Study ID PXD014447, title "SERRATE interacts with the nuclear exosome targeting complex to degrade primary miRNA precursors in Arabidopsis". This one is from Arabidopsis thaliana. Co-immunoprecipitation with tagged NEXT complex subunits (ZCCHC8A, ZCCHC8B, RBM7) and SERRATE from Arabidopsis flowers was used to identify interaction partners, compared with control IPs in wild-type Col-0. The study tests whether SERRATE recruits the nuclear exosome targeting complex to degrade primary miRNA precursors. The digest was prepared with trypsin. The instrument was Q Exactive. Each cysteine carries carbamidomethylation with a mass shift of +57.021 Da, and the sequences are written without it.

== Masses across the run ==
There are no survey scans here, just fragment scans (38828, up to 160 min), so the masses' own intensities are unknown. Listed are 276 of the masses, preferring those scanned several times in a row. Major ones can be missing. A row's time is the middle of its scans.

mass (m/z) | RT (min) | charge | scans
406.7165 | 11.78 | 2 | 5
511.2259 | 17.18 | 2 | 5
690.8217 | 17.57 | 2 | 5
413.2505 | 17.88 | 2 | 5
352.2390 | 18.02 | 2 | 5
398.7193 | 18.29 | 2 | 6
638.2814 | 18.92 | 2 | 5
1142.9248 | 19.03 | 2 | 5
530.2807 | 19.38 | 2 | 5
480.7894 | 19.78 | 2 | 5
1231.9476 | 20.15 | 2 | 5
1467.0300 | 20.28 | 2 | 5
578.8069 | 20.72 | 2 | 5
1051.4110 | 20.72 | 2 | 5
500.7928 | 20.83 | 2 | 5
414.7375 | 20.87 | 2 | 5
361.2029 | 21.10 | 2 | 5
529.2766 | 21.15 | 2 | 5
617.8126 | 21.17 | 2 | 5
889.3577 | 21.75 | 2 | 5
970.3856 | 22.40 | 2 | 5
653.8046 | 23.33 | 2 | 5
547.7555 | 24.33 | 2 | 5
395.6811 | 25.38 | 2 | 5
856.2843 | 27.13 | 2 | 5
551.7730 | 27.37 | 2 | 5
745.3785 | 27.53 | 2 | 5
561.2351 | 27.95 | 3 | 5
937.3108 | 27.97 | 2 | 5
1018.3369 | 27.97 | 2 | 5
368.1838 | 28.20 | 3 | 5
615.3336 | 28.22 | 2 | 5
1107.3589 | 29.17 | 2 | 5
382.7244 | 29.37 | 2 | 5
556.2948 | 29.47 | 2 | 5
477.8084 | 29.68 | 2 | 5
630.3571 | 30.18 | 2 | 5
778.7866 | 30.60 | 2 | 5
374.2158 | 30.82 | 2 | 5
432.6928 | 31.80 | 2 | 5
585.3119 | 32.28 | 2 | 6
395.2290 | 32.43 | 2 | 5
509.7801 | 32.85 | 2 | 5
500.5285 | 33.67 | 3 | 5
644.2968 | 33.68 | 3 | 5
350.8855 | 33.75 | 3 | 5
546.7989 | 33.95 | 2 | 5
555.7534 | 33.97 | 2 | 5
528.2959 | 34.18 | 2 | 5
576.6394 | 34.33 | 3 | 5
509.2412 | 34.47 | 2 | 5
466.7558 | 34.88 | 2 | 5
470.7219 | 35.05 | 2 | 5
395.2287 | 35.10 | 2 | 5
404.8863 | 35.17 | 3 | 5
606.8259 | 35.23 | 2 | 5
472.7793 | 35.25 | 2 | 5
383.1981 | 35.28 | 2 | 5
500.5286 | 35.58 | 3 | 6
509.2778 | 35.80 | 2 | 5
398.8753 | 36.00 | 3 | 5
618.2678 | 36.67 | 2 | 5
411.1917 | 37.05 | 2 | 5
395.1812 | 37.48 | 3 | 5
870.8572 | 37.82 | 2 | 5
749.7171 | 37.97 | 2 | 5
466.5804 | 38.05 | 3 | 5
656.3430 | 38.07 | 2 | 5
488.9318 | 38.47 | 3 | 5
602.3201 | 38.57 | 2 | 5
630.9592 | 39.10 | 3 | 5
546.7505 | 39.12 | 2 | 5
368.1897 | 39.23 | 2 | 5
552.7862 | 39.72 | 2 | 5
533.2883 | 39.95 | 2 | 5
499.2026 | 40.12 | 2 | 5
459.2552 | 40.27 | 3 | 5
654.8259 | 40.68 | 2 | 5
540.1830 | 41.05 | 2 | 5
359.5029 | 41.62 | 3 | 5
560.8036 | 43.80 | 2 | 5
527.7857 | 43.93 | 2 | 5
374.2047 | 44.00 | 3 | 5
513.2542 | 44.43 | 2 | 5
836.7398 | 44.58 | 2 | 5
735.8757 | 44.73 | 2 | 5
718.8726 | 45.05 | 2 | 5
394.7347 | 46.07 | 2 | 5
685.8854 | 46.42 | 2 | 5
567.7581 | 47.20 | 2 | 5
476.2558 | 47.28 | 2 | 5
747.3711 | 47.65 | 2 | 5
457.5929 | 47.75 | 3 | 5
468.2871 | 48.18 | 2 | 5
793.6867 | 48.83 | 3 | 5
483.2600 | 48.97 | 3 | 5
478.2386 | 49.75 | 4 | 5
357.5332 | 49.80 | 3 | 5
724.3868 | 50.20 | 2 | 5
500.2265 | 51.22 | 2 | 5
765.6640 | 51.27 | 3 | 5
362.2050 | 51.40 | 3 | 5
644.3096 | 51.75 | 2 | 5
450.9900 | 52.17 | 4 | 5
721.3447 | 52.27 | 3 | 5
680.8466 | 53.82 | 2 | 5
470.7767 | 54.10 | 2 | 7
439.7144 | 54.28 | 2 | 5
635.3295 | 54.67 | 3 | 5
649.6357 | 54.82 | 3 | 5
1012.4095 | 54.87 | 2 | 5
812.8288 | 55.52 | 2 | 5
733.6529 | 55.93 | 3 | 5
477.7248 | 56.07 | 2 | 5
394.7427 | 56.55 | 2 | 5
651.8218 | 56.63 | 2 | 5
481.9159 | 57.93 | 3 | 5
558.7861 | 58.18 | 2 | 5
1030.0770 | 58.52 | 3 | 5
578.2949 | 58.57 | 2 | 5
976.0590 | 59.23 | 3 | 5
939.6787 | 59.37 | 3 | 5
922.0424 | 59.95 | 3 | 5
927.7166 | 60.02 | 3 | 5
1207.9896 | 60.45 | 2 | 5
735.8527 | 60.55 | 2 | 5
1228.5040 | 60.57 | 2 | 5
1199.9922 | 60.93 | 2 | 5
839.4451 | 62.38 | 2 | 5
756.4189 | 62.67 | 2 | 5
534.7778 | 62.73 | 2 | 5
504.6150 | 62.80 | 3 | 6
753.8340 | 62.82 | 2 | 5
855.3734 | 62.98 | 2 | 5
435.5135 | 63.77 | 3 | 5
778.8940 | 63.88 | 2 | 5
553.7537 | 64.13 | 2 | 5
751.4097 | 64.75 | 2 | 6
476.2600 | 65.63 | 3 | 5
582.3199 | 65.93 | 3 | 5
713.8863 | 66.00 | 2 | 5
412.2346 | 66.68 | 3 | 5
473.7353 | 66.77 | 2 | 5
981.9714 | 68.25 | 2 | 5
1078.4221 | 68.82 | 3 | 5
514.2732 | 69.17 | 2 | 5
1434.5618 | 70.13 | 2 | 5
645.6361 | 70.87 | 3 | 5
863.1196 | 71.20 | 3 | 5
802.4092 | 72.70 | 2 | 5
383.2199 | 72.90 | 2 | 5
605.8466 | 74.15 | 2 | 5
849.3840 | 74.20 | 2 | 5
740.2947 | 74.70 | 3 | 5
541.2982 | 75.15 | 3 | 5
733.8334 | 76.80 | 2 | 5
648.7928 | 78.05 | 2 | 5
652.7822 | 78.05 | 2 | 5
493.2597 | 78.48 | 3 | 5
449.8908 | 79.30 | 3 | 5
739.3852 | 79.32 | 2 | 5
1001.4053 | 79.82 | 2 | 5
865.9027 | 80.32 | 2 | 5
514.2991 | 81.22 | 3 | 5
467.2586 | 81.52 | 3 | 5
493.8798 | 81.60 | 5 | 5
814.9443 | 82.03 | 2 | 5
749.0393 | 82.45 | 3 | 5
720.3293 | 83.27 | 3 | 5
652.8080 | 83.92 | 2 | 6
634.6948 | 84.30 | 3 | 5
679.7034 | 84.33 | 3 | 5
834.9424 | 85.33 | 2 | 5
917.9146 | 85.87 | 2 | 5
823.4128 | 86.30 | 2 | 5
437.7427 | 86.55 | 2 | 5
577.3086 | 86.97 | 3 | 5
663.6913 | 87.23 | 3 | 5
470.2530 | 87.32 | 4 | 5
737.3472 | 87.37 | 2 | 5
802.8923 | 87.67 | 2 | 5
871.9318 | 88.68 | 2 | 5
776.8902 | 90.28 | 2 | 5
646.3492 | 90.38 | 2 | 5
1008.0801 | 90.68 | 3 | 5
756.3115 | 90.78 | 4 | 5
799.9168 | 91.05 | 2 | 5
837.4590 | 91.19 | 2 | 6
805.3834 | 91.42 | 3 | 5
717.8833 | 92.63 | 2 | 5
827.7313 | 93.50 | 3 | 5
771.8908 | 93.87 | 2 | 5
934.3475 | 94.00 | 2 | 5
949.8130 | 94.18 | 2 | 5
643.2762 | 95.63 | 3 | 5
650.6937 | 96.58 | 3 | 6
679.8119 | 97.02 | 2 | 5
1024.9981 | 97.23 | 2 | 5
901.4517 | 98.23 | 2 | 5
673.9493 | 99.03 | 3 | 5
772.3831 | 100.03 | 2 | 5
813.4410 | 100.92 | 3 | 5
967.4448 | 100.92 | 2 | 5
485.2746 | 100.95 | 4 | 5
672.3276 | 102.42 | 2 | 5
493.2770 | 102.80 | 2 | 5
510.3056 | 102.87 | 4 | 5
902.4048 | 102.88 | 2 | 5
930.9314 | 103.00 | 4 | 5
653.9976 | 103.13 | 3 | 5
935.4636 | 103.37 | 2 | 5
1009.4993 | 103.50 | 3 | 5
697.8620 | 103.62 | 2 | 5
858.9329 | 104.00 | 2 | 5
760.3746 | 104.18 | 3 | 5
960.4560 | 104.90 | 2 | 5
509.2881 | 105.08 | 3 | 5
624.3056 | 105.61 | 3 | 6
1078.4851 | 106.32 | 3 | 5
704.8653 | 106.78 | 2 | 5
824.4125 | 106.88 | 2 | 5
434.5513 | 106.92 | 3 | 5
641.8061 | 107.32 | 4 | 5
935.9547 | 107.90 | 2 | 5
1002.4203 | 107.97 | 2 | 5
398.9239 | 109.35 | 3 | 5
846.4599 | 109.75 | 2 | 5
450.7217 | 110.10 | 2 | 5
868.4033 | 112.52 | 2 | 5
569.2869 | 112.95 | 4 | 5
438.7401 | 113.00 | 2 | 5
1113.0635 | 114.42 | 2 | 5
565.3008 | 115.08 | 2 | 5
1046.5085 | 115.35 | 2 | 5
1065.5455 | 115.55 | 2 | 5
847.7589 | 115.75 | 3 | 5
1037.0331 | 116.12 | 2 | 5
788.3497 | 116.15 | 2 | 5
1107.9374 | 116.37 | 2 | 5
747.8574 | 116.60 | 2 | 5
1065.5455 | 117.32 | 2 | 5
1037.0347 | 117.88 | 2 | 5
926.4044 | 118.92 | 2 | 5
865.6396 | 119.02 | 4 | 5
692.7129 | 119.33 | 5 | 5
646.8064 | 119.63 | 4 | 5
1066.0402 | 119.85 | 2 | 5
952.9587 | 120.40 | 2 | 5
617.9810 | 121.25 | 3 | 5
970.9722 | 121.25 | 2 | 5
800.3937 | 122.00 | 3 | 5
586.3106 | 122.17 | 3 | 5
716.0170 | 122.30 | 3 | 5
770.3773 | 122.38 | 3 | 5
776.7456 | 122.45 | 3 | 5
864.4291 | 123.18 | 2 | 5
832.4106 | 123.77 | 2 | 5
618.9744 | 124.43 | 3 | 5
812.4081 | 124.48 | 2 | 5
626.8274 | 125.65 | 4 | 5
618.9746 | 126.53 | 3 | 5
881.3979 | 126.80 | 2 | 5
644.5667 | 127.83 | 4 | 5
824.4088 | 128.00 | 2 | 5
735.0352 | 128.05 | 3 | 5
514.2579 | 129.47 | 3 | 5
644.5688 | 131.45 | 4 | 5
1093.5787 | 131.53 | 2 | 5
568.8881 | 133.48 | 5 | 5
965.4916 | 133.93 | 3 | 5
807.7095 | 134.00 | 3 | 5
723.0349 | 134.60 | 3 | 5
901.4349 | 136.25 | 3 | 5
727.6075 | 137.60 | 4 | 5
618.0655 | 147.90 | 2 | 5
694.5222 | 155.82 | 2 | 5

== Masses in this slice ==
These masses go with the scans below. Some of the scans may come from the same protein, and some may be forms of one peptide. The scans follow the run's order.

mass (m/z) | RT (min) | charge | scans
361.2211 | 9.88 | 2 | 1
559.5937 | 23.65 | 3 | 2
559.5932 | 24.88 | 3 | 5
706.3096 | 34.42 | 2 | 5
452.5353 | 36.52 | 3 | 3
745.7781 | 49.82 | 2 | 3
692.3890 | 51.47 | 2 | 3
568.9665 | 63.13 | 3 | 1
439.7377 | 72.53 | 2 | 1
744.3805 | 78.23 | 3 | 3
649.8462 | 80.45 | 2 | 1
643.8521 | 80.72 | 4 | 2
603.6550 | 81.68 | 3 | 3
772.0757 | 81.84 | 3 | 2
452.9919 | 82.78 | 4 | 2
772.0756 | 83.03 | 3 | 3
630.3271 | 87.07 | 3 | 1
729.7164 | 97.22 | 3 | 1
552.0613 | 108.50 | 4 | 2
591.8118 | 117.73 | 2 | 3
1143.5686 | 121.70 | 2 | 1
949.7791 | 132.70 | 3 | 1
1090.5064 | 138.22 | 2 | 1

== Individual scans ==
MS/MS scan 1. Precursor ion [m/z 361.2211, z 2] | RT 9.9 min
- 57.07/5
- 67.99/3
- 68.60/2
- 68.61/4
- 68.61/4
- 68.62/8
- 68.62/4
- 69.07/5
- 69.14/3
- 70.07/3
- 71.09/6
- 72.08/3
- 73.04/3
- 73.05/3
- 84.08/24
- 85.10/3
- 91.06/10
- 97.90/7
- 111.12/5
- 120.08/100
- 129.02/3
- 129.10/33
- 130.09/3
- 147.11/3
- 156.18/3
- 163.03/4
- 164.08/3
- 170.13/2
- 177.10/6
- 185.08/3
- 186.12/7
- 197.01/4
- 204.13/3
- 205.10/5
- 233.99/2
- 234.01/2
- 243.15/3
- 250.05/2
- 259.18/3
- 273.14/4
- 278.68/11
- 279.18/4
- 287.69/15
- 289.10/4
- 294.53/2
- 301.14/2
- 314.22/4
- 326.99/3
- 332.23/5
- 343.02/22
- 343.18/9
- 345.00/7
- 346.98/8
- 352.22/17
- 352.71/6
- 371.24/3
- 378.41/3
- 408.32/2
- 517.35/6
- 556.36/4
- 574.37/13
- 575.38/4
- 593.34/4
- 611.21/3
What it could be:
#1 FGGKKGK, probability 0.95
Source protein: Tapetal oleosin GRP-17 (GRP17, Q9LY09)
Assignments:
- 120.08: imm F
- 129.10: y1-H2O
- 84.08: imm K-NH3
- 352.22: precursor-H2O++
- 287.69: y6++
- 574.37: y6
- 186.12: y2-H2O
- 352.71: precursor-NH3++
- 177.10: a2
- 517.35: y5
- 205.10: b2
- 332.23: y3
- 314.22: y3-H2O
- 147.11: y1
- 259.18: y5++
- 130.09: y1-NH3
- 371.24: int GGKK
- 204.13: y2
- 243.15: int GGK

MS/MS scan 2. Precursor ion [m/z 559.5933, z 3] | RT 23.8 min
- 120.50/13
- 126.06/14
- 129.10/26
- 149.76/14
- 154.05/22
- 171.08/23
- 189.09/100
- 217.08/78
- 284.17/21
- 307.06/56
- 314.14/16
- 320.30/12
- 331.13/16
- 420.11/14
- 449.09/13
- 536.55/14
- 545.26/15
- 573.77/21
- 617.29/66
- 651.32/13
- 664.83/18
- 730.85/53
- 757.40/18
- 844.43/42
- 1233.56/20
What it could be:
#1 SEGGISGGGMSGGSGSKHK, probability 0.90
Source protein: Tapetal oleosin GRP-17 (GRP17, Q9LY09)
Assignments:
- 189.09: a2
- 217.08: b2
- 617.29: y14++
- 730.85: y17++
- 844.43: y9
- 129.10: y1-H2O
- 284.17: y2
- 573.77: y13++
- 1233.56: y14
- 664.83: y15-H2O++
- 757.40: y8
- 331.13: b4
- 545.26: y12++

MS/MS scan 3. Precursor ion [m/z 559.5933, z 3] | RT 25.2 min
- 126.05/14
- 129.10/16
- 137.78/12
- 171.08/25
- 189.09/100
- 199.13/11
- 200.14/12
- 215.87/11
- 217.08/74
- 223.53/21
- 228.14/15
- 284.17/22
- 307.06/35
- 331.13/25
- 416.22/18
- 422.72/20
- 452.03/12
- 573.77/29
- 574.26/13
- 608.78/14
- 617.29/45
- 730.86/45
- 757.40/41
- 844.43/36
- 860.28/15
The same precursor as scan 2. Shared peaks include that scan's b2, b4, y2, y8, y9, y13++, y14++ and y17++.
What it could be:
#1 SEGGISGGGMSGGSGSKHK, probability 0.90
Source protein: Tapetal oleosin GRP-17 (GRP17, Q9LY09)
Assignments:
- 189.09: a2
- 217.08: b2
- 617.29: y14++
- 730.86: y17++
- 757.40: y8
- 844.43: y9
- 573.77: y13++
- 331.13: b4
- 284.17: y2
- 422.72: y9++
- 129.10: y1-H2O
- 228.14: int GGI
- 608.78: y14-NH3++

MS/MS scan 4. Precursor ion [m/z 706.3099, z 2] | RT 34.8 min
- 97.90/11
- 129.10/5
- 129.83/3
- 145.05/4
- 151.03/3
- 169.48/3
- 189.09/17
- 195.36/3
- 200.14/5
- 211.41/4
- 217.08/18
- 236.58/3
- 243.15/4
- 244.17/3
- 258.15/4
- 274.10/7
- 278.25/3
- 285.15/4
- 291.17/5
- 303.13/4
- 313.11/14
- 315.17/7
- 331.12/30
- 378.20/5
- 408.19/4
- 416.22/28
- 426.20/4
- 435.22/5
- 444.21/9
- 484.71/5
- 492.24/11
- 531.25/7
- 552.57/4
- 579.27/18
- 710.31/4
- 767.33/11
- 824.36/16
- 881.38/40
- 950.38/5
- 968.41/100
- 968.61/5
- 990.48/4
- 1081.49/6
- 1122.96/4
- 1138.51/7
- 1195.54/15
Compared with scan 2, this peptide measures about 265.15 Da lighter. The peaks in common include that scan's b2 and b4. Shifted by that mass, divided by the ion's charge: that scan's y8 to 492.24 (y6 here), y9 to 579.27 (y7 here), y14 to 968.41 (y12 here), y14++ to 484.71 (y12++ here).
What it could be:
#1 SEGGISGGGMSGGSGSK, probability 0.99
Source protein: Tapetal oleosin GRP-17 (GRP17, Q9LY09)
Assignments:
- 968.41: y12
- 881.38: y11
- 331.12: b4
- 416.22: a5
- 217.08: b2
- 579.27: y7
- 189.09: a2
- 824.36: y10
- 1195.54: y15
- 313.11: b4-H2O
- 492.24: y6
- 767.33: y9
- 444.21: b5
- 315.17: int GGIS
- 274.10: b3
- 1138.51: y14
- 531.25: b6
- 1081.49: y13
- 378.20: y4
- 435.22: y5
- 291.17: y3
- 484.71: y12++
- 129.10: y1-H2O
- 426.20: b5-H2O
- 303.13: a4
- 258.15: int GIS
- 710.31: y8

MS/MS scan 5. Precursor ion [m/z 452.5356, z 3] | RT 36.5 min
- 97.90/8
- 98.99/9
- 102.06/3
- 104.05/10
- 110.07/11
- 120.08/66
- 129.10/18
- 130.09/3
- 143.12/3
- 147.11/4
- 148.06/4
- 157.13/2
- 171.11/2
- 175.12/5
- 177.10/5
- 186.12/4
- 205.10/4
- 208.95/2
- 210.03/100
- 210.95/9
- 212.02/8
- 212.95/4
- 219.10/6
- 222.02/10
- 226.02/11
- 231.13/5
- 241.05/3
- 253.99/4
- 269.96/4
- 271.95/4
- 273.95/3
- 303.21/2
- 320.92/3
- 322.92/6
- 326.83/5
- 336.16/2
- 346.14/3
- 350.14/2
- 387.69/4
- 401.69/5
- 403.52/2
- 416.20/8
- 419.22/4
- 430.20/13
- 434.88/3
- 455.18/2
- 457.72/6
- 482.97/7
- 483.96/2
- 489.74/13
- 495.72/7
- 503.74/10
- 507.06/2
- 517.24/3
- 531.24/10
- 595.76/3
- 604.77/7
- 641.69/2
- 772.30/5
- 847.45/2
What it could be:
#1 FGGGKHGGGGGHMAE, probability 0.90
Source protein: Tapetal oleosin GRP-17 (GRP17, Q9LY09)
Assignments:
- 120.08: imm F
- 430.20: b5-NH3
- 110.07: imm H
- 503.74: b12++
- 104.05: imm M
- 604.77: b14++
- 219.10: y2
- 772.30: y9
- 177.10: a2
- 148.06: y1
- 205.10: b2
- 102.06: imm E
- 595.76: y14-H2O++
- 350.14: y3
- 403.52: y14+++
- 455.18: y10++

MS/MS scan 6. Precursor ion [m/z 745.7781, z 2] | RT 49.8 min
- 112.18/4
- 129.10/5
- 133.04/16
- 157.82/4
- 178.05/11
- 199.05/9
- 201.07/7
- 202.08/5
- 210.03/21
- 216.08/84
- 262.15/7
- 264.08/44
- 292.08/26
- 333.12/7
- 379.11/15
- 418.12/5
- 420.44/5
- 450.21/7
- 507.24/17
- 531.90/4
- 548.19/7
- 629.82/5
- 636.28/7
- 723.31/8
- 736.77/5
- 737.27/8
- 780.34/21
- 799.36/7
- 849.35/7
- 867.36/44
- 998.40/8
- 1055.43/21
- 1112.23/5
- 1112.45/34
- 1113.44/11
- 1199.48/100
What it could be:
#1 CMSGGMSGSEGGMSR, probability 0.99
Source protein: Tapetal oleosin GRP-17 (GRP17, Q9LY09)
Assignments:
- 1199.48: y13
- 264.08: a2
- 867.36: y9
- 1112.45: y12
- 292.08: b2
- 780.34: y8
- 1055.43: y11
- 507.24: y5
- 133.04: a1
- 379.11: b3
- 723.31: y7
- 737.27: precursor-NH3++
- 998.40: y10
- 333.12: int MSGG
- 636.28: y6
- 262.15: y2
- 849.35: y9-H2O
- 450.21: y4
- 418.12: b4-H2O
- 736.77: precursor-H2O++
- 202.08: int SGG

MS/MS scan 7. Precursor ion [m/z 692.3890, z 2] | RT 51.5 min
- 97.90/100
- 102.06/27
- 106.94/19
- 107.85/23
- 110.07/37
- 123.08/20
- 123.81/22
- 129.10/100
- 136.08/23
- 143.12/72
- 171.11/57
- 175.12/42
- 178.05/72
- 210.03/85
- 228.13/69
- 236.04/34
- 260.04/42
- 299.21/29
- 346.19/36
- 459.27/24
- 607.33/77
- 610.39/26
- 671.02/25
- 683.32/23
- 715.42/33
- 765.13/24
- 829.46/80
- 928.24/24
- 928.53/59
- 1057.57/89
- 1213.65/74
What it could be:
#1 AVGVEVNKQIGNR, probability 0.99
Source protein: Large ribosomal subunit protein eL21z/eL21y (RPL21A, Q43291) (or a close relative)
Assignments:
- 1057.57: y9
- 829.46: y7
- 607.33: y11++
- 1213.65: y11
- 143.12: a2
- 228.13: b3
- 928.53: y8
- 171.11: b2
- 175.12: y1
- 346.19: y3
- 715.42: y6
- 102.06: imm E
- 459.27: y4

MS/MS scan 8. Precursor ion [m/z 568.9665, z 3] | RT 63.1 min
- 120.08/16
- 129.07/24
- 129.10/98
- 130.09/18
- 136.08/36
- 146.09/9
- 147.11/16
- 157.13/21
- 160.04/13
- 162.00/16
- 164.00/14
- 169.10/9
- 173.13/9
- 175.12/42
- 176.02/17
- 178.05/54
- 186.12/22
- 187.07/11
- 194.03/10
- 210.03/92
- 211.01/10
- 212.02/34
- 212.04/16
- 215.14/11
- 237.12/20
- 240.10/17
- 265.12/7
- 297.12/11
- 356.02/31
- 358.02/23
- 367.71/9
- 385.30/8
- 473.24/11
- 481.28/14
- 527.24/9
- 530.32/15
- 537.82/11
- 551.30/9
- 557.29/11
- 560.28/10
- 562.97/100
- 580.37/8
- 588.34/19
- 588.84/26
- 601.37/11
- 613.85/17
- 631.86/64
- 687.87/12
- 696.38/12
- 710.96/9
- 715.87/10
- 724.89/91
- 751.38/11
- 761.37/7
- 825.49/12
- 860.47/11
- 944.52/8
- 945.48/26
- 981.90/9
What it could be:
#1 QQGESTLTSTEIVRR, probability 0.99
Source protein: C-terminal binding protein AN (AN, O23702)
Assignments:
- 562.97: precursor-H2O+++
- 724.89: y13++
- 631.86: y11++
- 175.12: y1
- 588.84: y10++ 13C
- 588.34: y10++
- 240.10: b2-NH3
- 481.28: y8++
- 687.87: y12-NH3++
- 696.38: y12++
- 297.12: b3-NH3
- 537.82: y9++
- 944.52: y8-NH3

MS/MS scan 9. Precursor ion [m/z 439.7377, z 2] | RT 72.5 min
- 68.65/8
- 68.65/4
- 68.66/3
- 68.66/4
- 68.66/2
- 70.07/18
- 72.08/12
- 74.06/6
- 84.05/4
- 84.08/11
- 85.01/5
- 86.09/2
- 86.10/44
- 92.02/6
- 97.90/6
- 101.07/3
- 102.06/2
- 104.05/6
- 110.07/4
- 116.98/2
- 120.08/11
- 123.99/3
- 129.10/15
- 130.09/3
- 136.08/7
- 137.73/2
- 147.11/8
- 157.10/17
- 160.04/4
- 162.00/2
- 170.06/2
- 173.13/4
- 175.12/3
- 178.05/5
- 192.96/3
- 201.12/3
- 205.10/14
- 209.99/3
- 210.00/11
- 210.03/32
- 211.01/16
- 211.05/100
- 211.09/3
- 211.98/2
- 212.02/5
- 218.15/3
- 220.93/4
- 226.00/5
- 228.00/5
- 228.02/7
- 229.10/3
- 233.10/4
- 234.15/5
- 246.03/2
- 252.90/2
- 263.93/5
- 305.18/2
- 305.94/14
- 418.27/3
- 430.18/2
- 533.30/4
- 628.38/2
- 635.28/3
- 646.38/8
What it could be:
#1 TMLDLASK, probability 0.99
Source protein: Probable glucan endo-1,3-beta-glucosidase A6 (A6, Q06915)
Assignments:
- 86.10: imm L/I
- 129.10: y1-H2O
- 205.10: a2
- 84.08: imm K-NH3
- 646.38: y6
- 147.11: y1
- 74.06: a1
- 104.05: imm M
- 234.15: y2
- 233.10: b2
- 533.30: y5
- 130.09: y1-NH3
- 418.27: y4
- 201.12: y4-NH3++
- 305.18: y3

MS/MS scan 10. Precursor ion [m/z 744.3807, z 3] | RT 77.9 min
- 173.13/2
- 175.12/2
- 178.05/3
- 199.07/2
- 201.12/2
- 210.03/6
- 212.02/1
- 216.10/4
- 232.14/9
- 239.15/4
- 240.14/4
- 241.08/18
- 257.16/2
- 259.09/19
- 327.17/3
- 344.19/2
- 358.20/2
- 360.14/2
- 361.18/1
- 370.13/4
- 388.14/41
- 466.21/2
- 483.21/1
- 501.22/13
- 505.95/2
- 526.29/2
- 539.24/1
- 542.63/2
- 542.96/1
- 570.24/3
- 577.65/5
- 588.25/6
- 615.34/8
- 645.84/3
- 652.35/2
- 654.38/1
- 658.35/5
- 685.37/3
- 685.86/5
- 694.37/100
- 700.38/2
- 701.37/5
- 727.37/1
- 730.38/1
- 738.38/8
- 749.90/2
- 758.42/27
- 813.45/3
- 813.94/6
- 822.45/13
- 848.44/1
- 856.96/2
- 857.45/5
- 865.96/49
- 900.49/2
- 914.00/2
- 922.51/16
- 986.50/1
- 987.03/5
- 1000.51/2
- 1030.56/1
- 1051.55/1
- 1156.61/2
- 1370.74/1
What it could be:
#1 (ac)-SEELSQKPSSAQSLSLREGR, probability 0.99
Source protein: Tapetal oleosin GRP-17 (GRP17, Q9LY09)
Assignments:
- 694.37: y13++
- 865.96: y16++
- 388.14: b3
- 758.42: y14++
- 259.09: b2
- 241.08: b2-H2O
- 922.51: y17++
- 822.45: y15++
- 501.22: b4
- 232.14: y2
- 615.34: y17+++
- 738.38: precursor-H2O+++
- 813.94: y15-NH3++
- 588.25: b5
- 857.45: y16-NH3++
- 701.37: y19+++
- 987.03: y18++
- 658.35: y18+++
- 685.86: y13-NH3++
- 216.10: int SQ
- 370.13: b3-H2O
- 570.24: b5-H2O
- 645.84: y12++
- 685.37: y13-H2O++
- 344.19: int SQK
- 1000.51: b18++
- 914.00: y17-NH3++
- 749.90: y14-NH3++
- 257.16: int QK
- 856.96: y16-H2O++
- 700.38: y6-NH3
- 360.14: a3
- 173.13: int LS-CO
- 201.12: int LS
- 900.49: y8-NH3
- 175.12: y1
- 361.18: y3
- 483.21: b4-H2O
- 1051.55: y19++

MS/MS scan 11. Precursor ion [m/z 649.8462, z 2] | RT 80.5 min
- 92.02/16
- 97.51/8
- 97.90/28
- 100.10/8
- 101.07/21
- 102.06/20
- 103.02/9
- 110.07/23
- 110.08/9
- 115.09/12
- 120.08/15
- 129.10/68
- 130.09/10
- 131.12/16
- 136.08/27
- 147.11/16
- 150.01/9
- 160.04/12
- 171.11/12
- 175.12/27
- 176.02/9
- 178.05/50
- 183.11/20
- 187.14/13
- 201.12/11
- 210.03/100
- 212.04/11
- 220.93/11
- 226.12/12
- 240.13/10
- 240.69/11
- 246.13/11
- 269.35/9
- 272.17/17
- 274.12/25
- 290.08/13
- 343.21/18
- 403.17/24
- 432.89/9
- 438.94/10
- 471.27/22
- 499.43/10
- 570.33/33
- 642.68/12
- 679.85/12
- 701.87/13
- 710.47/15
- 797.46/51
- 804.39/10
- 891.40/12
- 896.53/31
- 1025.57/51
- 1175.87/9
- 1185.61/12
What it could be:
#1 ICEVNIVQAPR, probability 0.99
Source protein: E3 ubiquitin-protein ligase KEG (KEG, Q9FY48)
Assignments:
- 797.46: y7
- 1025.57: y9
- 570.33: y5
- 896.53: y8
- 175.12: y1
- 274.12: b2
- 403.17: b3
- 471.27: y4
- 101.07: imm Q
- 102.06: imm E
- 343.21: y3
- 272.17: y2
- 1185.61: y10
- 246.13: a2

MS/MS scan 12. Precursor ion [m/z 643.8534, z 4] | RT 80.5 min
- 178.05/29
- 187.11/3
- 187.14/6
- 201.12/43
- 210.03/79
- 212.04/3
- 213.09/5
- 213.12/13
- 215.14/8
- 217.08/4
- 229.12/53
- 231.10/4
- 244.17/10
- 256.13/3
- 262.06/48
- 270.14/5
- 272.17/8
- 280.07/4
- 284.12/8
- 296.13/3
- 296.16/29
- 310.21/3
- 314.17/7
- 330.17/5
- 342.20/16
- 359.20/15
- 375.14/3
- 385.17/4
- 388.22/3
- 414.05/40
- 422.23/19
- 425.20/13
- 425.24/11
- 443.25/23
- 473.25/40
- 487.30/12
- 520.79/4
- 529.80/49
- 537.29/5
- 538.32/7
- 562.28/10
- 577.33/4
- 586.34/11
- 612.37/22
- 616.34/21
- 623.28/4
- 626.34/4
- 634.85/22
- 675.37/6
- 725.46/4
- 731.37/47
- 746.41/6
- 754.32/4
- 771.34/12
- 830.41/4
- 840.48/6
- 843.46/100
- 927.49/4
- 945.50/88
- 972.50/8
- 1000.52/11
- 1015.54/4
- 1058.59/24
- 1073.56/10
What it could be: unassigned

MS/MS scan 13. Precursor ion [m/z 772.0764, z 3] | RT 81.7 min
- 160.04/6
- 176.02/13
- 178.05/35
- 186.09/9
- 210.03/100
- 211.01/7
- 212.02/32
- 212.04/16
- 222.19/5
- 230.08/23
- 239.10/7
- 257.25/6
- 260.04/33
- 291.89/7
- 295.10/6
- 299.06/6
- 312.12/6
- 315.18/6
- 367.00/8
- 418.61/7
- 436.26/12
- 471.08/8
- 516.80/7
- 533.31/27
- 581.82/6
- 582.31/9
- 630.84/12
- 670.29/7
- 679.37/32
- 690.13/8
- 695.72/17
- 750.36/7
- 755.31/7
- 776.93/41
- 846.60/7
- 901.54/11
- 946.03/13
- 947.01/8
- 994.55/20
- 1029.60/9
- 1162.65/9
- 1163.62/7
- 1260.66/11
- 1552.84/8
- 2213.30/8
What it could be:
#1 DNPPPAGLPPNSGAGAGGAQSLIKK, probability 0.90
Source protein: Tapetal oleosin GRP-17 (GRP17, Q9LY09)
Assignments:
- 776.93: y17++
- 230.08: b2
- 994.55: y22++
- 695.72: y23+++
- 946.03: y21++
- 901.54: y9
- 1029.60: y11
- 1552.84: y17

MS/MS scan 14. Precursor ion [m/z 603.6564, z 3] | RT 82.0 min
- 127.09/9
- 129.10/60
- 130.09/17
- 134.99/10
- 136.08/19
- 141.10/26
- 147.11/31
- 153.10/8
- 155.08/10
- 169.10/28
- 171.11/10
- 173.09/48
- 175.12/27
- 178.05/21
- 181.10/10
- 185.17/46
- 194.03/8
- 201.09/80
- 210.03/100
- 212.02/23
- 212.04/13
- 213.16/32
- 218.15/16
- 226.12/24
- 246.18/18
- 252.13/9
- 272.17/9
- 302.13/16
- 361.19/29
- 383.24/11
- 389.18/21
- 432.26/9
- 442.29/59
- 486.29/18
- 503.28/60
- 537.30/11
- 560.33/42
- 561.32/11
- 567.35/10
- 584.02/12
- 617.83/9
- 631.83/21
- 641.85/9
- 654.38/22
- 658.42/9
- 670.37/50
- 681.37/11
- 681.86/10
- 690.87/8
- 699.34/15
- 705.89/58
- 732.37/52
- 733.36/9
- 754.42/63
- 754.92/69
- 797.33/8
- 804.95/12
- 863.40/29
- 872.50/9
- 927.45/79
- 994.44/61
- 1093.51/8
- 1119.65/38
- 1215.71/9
What it could be:
#1 AETPAGYPCIRPIHVK, probability 0.99
Source protein: Germin-like protein subfamily 3 member 1 (GLP1, P94040)
Assignments:
- 201.09: b2
- 754.92: y13++ 13C
- 754.42: y13++
- 129.10: y1-H2O
- 503.28: y13+++
- 705.89: y12++
- 670.37: y11++
- 173.09: a2
- 560.33: y9++
- 1119.65: y9
- 147.11: y1
- 226.12: int PAG
- 389.18: int PAGY
- 136.08: imm Y
- 246.18: y2
- 130.09: y1-NH3
- 302.13: b3
- 383.24: y3
- 641.85: y10++

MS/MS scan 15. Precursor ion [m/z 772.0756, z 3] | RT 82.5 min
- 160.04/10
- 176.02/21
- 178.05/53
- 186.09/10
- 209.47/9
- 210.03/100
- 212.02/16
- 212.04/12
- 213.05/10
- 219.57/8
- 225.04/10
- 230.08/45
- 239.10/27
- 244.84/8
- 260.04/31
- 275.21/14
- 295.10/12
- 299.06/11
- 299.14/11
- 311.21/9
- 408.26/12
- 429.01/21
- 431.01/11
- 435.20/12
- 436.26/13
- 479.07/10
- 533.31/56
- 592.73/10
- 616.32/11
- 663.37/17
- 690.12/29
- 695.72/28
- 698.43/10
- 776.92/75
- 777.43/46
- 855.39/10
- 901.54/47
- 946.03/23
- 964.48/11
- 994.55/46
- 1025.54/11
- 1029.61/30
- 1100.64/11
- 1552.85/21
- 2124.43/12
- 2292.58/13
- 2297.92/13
The same precursor as scan 13. Shared peaks include that scan's b2, y9, y11, y17, y17++, y21++, y22++ and y23+++.
What it could be:
#1 DNPPPAGLPPNSGAGAGGAQSLIKK, probability 0.90
Source protein: Tapetal oleosin GRP-17 (GRP17, Q9LY09)
Assignments:
- 776.92: y17++
- 533.31: int PPPAGL
- 901.54: y9
- 994.55: y22++
- 230.08: b2
- 1029.61: y11
- 695.72: y23+++
- 946.03: y21++
- 1552.85: y17
- 663.37: y22+++
- 275.21: y2
- 436.26: int PPAGL
- 1100.64: y12
- 299.14: a3
- 213.05: b2-NH3
- 186.09: int GAG

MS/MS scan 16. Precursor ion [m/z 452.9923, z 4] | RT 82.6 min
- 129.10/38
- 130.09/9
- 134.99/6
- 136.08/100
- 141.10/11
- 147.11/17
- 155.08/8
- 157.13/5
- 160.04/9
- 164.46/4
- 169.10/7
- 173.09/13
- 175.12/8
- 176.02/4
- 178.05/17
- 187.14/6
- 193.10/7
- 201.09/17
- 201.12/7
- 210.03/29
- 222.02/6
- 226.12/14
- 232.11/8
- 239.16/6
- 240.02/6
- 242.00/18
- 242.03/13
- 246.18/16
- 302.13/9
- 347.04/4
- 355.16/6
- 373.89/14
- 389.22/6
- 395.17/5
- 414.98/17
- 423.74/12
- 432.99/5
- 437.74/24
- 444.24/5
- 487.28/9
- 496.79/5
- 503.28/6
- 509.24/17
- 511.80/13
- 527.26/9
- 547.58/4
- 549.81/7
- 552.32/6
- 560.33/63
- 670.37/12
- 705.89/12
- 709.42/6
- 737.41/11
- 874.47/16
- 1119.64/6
The same neutral mass as scan 14, in a different charge state. The peaks in common include that scan's b3, y1, y2, y9, y9++, y11++, y12++ and y13+++.
What it could be:
#1 AETPAGYPCIRPIHVK, probability 0.99
Source protein: Germin-like protein subfamily 3 member 1 (GLP1, P94040)
Assignments:
- 136.08: imm Y
- 560.33: y9++
- 129.10: y1-H2O
- 147.11: y1
- 509.24: b6-H2O
- 201.09: b2
- 246.18: y2
- 226.12: int PAG
- 373.89: y9+++
- 511.80: y8++
- 173.09: a2
- 705.89: y12++
- 670.37: y11++
- 141.10: int PA-CO
- 737.41: int PCIRPI
- 302.13: b3
- 130.09: y1-NH3
- 169.10: int PA
- 1119.64: y9
- 503.28: y13+++

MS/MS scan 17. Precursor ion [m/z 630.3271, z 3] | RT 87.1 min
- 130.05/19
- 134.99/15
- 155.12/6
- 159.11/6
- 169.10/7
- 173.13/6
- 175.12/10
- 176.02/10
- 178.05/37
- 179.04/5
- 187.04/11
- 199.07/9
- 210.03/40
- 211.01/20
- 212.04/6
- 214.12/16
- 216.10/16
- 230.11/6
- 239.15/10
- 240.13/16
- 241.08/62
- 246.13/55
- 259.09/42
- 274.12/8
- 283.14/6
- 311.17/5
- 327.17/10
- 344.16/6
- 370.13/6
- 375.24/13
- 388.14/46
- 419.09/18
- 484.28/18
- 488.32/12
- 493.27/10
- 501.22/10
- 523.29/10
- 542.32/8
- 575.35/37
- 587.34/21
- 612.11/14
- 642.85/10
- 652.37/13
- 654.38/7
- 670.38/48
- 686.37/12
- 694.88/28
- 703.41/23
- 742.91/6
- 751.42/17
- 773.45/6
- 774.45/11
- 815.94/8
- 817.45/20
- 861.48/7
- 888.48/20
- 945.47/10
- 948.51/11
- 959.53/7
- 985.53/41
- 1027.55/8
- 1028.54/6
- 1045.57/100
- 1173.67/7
Against scan 10, this peptide measures about 342.16 Da lighter. Recurring here: that scan's b2, b3, b4 and y1. Shifted by that mass, divided by the ion's charge: that scan's y13++ to 523.29 (y10++ here), y14++ to 587.34 (y11++ here), y16++ to 694.88 (y13++ here), y17++ to 751.42 (y14++ here), y18++ to 815.94 (y15++ here).
What it could be:
#1 (ac)-SEELSQKPSSAQSLSLR, probability 0.99
Source protein: Tapetal oleosin GRP-17 (GRP17, Q9LY09)
Assignments:
- 1045.57: y10
- 241.08: b2-H2O
- 388.14: b3
- 259.09: b2
- 575.35: y5
- 694.88: y13++
- 703.41: y6
- 587.34: y11++
- 130.05: b1
- 751.42: y14++
- 216.10: int SQ
- 375.24: y3
- 488.32: y4
- 686.37: y13-NH3++
- 948.51: y9
- 774.45: y7
- 642.85: y12-NH3++
- 501.22: b4
- 523.29: y10++
- 175.12: y1
- 815.94: y15++
- 1027.55: y10-H2O
- 861.48: y8
- 1173.67: y11
- 1028.54: y10-NH3
- 370.13: b3-H2O
- 742.91: y14-NH3++

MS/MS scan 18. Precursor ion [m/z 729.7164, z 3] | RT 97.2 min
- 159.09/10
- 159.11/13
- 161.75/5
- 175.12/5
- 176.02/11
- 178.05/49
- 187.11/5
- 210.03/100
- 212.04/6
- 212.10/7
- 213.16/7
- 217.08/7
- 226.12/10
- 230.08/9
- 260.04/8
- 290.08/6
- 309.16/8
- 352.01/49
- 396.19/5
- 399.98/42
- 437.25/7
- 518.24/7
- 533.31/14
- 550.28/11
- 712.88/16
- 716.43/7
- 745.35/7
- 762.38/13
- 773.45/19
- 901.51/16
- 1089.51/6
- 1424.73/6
What it could be:
#1 DNPPPAGLPPNSGAGAGGAQSLIK as its M+1 isotope, probability 0.60
#2 another sequence or form, probability 0.40
Source protein: Tapetal oleosin GRP-17 (GRP17, Q9LY09), if the peptide is right
Assignments:
- 773.45: y8
- 901.51: y10
- 712.88: y16++
- 533.31: int PPPAGL
- 762.38: b8
- 226.12: int PAG
- 230.08: b2
- 309.16: int NPP
- 716.43: y7
- 745.35: b8-NH3

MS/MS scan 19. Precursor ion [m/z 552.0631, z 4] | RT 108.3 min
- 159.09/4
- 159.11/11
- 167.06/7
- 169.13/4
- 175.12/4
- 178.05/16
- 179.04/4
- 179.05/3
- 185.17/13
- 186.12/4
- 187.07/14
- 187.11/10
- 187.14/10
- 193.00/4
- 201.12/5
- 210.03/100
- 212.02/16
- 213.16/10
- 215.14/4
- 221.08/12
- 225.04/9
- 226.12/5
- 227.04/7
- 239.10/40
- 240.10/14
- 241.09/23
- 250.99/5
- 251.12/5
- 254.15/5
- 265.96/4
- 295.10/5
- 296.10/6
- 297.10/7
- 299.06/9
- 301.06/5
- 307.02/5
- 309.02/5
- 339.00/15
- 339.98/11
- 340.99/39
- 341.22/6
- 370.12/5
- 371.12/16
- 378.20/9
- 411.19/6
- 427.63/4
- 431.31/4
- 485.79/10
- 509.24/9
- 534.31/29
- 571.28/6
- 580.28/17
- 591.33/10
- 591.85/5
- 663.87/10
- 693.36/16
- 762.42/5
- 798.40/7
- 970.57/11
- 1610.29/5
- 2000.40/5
What it could be:
#1 VLQNDIDLLNPPAELEKRK, probability 0.90
Source protein: Small ribosomal subunit protein eS27z (RPS27A, O64650) (or a close relative)
Assignments:
- 534.31: y9++
- 185.17: a2
- 970.57: y8
- 485.79: y8++
- 213.16: b2
- 591.33: y10++
- 798.40: b7
- 341.22: b3
- 431.31: y3

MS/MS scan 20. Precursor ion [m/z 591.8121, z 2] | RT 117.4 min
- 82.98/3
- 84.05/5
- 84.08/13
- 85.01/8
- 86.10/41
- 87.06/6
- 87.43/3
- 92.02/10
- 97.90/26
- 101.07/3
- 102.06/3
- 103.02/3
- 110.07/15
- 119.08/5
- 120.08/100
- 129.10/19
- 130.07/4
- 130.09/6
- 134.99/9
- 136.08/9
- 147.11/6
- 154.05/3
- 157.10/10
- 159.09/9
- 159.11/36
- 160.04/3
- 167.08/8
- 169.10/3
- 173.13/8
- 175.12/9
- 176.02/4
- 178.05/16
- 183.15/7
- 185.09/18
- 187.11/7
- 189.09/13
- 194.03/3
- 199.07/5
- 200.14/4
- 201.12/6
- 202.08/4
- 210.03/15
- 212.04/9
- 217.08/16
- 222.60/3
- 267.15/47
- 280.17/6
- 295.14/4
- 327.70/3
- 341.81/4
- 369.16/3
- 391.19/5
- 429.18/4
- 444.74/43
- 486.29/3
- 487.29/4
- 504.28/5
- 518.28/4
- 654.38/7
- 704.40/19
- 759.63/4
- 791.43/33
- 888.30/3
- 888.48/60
What it could be:
#1 FFPSLSLSER, probability 0.99
Source protein: Tapetal oleosin GRP-17 (GRP17, Q9LY09)
Assignments:
- 120.08: imm F
- 888.48: y8
- 267.15: a2
- 444.74: y8++
- 86.10: imm L/I
- 791.43: y7
- 704.40: y6
- 185.09: int PS
- 217.08: int SE
- 189.09: int SE-CO
- 157.10: int PS-CO
- 175.12: y1
- 173.13: int SL-CO
- 167.08: int PS-H2O
- 201.12: int SL
- 391.19: y3
- 504.28: y4
- 84.05: imm E-H2O
- 199.07: int SE-H2O
- 295.14: b2
- 518.28: y9++
- 102.06: imm E

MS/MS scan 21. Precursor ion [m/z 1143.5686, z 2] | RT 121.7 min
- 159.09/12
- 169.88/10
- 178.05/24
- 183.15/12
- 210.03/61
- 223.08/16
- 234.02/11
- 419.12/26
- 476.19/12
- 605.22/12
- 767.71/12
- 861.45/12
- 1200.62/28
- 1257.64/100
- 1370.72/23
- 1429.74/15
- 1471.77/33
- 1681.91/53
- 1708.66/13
What it could be:
#1 SVCEEPITLGPQGGLGQGMSIR, probability 0.90
Source protein: Eukaryotic translation initiation factor 4G (EIF4G, Q76E23)
Assignments:
- 1257.64: y13
- 1681.91: y17
- 1471.77: y15
- 1200.62: y12
- 1370.72: y14
- 476.19: b4
- 605.22: b5
- 861.45: y8

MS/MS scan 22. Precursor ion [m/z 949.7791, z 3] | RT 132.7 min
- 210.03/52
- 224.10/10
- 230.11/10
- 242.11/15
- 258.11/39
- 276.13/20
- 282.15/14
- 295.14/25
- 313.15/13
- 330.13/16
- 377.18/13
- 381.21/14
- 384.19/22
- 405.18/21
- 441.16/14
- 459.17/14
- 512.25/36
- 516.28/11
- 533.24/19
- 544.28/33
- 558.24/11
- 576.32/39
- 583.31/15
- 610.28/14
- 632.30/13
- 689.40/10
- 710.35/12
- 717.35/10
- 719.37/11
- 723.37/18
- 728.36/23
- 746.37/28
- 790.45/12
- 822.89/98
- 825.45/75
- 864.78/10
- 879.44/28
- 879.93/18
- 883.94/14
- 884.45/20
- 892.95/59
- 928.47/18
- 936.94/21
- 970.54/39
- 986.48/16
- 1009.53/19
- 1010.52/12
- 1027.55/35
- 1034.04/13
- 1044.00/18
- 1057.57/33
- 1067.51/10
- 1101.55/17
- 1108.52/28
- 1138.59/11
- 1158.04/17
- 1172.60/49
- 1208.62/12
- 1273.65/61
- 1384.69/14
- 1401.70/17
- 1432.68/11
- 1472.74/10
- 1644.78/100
What it could be:
#1 AGEFQVEDVDIPDTTESYKLFCQR, probability 0.99
Source protein: Actin-related protein 4 (ARP4, Q84M92)
Assignments:
- 1644.78: y13
- 822.89: y13++
- 258.11: b3
- 1108.52: y18++
- 879.44: y14++
- 405.18: b4
- 936.94: y15++
- 533.24: b5
- 723.37: y5
- 1044.00: y17++
- 1158.04: y19++
- 1101.55: y8
- 330.13: int DVD
- 986.48: y16++
- 459.17: int EDVD
- 610.28: y4
- 632.30: b6
- 377.18: a4
- 1432.68: y11
- 230.11: a3

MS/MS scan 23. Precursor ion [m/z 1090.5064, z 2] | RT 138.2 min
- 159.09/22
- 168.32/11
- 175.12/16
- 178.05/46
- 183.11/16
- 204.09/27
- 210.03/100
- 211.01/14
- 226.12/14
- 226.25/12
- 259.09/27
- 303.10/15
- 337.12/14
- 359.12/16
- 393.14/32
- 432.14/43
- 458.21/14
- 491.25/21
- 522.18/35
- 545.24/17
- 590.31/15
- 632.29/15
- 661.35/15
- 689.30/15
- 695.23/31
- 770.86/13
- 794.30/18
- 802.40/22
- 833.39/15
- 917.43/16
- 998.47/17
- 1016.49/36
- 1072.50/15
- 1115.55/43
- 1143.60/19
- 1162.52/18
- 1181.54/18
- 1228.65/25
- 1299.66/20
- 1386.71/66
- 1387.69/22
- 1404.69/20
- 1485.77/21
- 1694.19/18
What it could be:
#1 (ac)-MYGGDEVSAIVVDLGSHTCK, probability 0.99
Source protein: Actin-related protein 4 (ARP4, Q84M92) (or a close relative)
Assignments:
- 1386.71: y13
- 1115.55: y10
- 1016.49: y9
- 393.14: int YGGD
- 695.23: b6
- 1228.65: y11
- 802.40: y7
- 1485.77: y14
- 1299.66: y12
- 794.30: b7
- 998.47: y9-H2O
- 359.12: int GGDE
- 917.43: y8
- 689.30: y6
- 632.29: y5
- 337.12: b2

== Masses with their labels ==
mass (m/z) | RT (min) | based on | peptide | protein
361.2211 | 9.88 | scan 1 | FGGKKGK | GRP17
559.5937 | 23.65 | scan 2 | SEGGISGGGMSGGSGSKHK | GRP17
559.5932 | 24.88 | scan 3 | SEGGISGGGMSGGSGSKHK | GRP17
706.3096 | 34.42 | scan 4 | SEGGISGGGMSGGSGSK | GRP17
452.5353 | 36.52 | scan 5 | FGGGKHGGGGGHMAE | GRP17
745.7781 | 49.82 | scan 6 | CMSGGMSGSEGGMSR | GRP17
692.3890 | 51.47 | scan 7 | AVGVEVNKQIGNR | RPL21A (or a close relative)
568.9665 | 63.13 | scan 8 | QQGESTLTSTEIVRR | AN
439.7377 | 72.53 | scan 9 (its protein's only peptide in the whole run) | TMLDLASK | A6 (rests on one peptide)
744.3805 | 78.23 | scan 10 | (ac)-SEELSQKPSSAQSLSLREGR | GRP17
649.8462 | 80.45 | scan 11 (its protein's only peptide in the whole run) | ICEVNIVQAPR | KEG (rests on one peptide)
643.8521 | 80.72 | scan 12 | unassigned | -
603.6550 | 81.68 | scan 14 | AETPAGYPCIRPIHVK | GLP1
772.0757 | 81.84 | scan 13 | DNPPPAGLPPNSGAGAGGAQSLIKK | GRP17
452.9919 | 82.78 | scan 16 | AETPAGYPCIRPIHVK | GLP1
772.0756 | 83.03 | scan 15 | DNPPPAGLPPNSGAGAGGAQSLIKK | GRP17
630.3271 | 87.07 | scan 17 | (ac)-SEELSQKPSSAQSLSLR | GRP17
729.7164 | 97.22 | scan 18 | DNPPPAGLPPNSGAGAGGAQSLIK as its M+1 isotope (uncertain) | GRP17, if the peptide is right
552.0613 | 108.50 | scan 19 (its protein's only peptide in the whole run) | VLQNDIDLLNPPAELEKRK | RPS27A (or a close relative) (rests on one peptide)
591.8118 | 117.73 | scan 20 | FFPSLSLSER | GRP17
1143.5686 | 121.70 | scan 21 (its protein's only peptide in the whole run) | SVCEEPITLGPQGGLGQGMSIR | EIF4G (rests on one peptide)
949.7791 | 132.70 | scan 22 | AGEFQVEDVDIPDTTESYKLFCQR | ARP4
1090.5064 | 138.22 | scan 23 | (ac)-MYGGDEVSAIVVDLGSHTCK | ARP4 (or a close relative)

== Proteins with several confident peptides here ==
- Scans 1, 2, 3, 4, 5, 6, 10, 13, 15, 17 and 20: 9 peptides of Tapetal oleosin GRP-17 (GRP17, Q9LY09). These scans cover residues 2-21, 36-45, 149-173, 194-200, 387-420 and 529-543 of its 543 residues. Scan 18 may belong here too.
- Scans 22 and 23: 2 peptides of Actin-related protein 4 (ARP4, Q84M92). These scans cover residues 1-20 and 237-260 of its 441 residues. 1 of the peptides could also come from a close relative.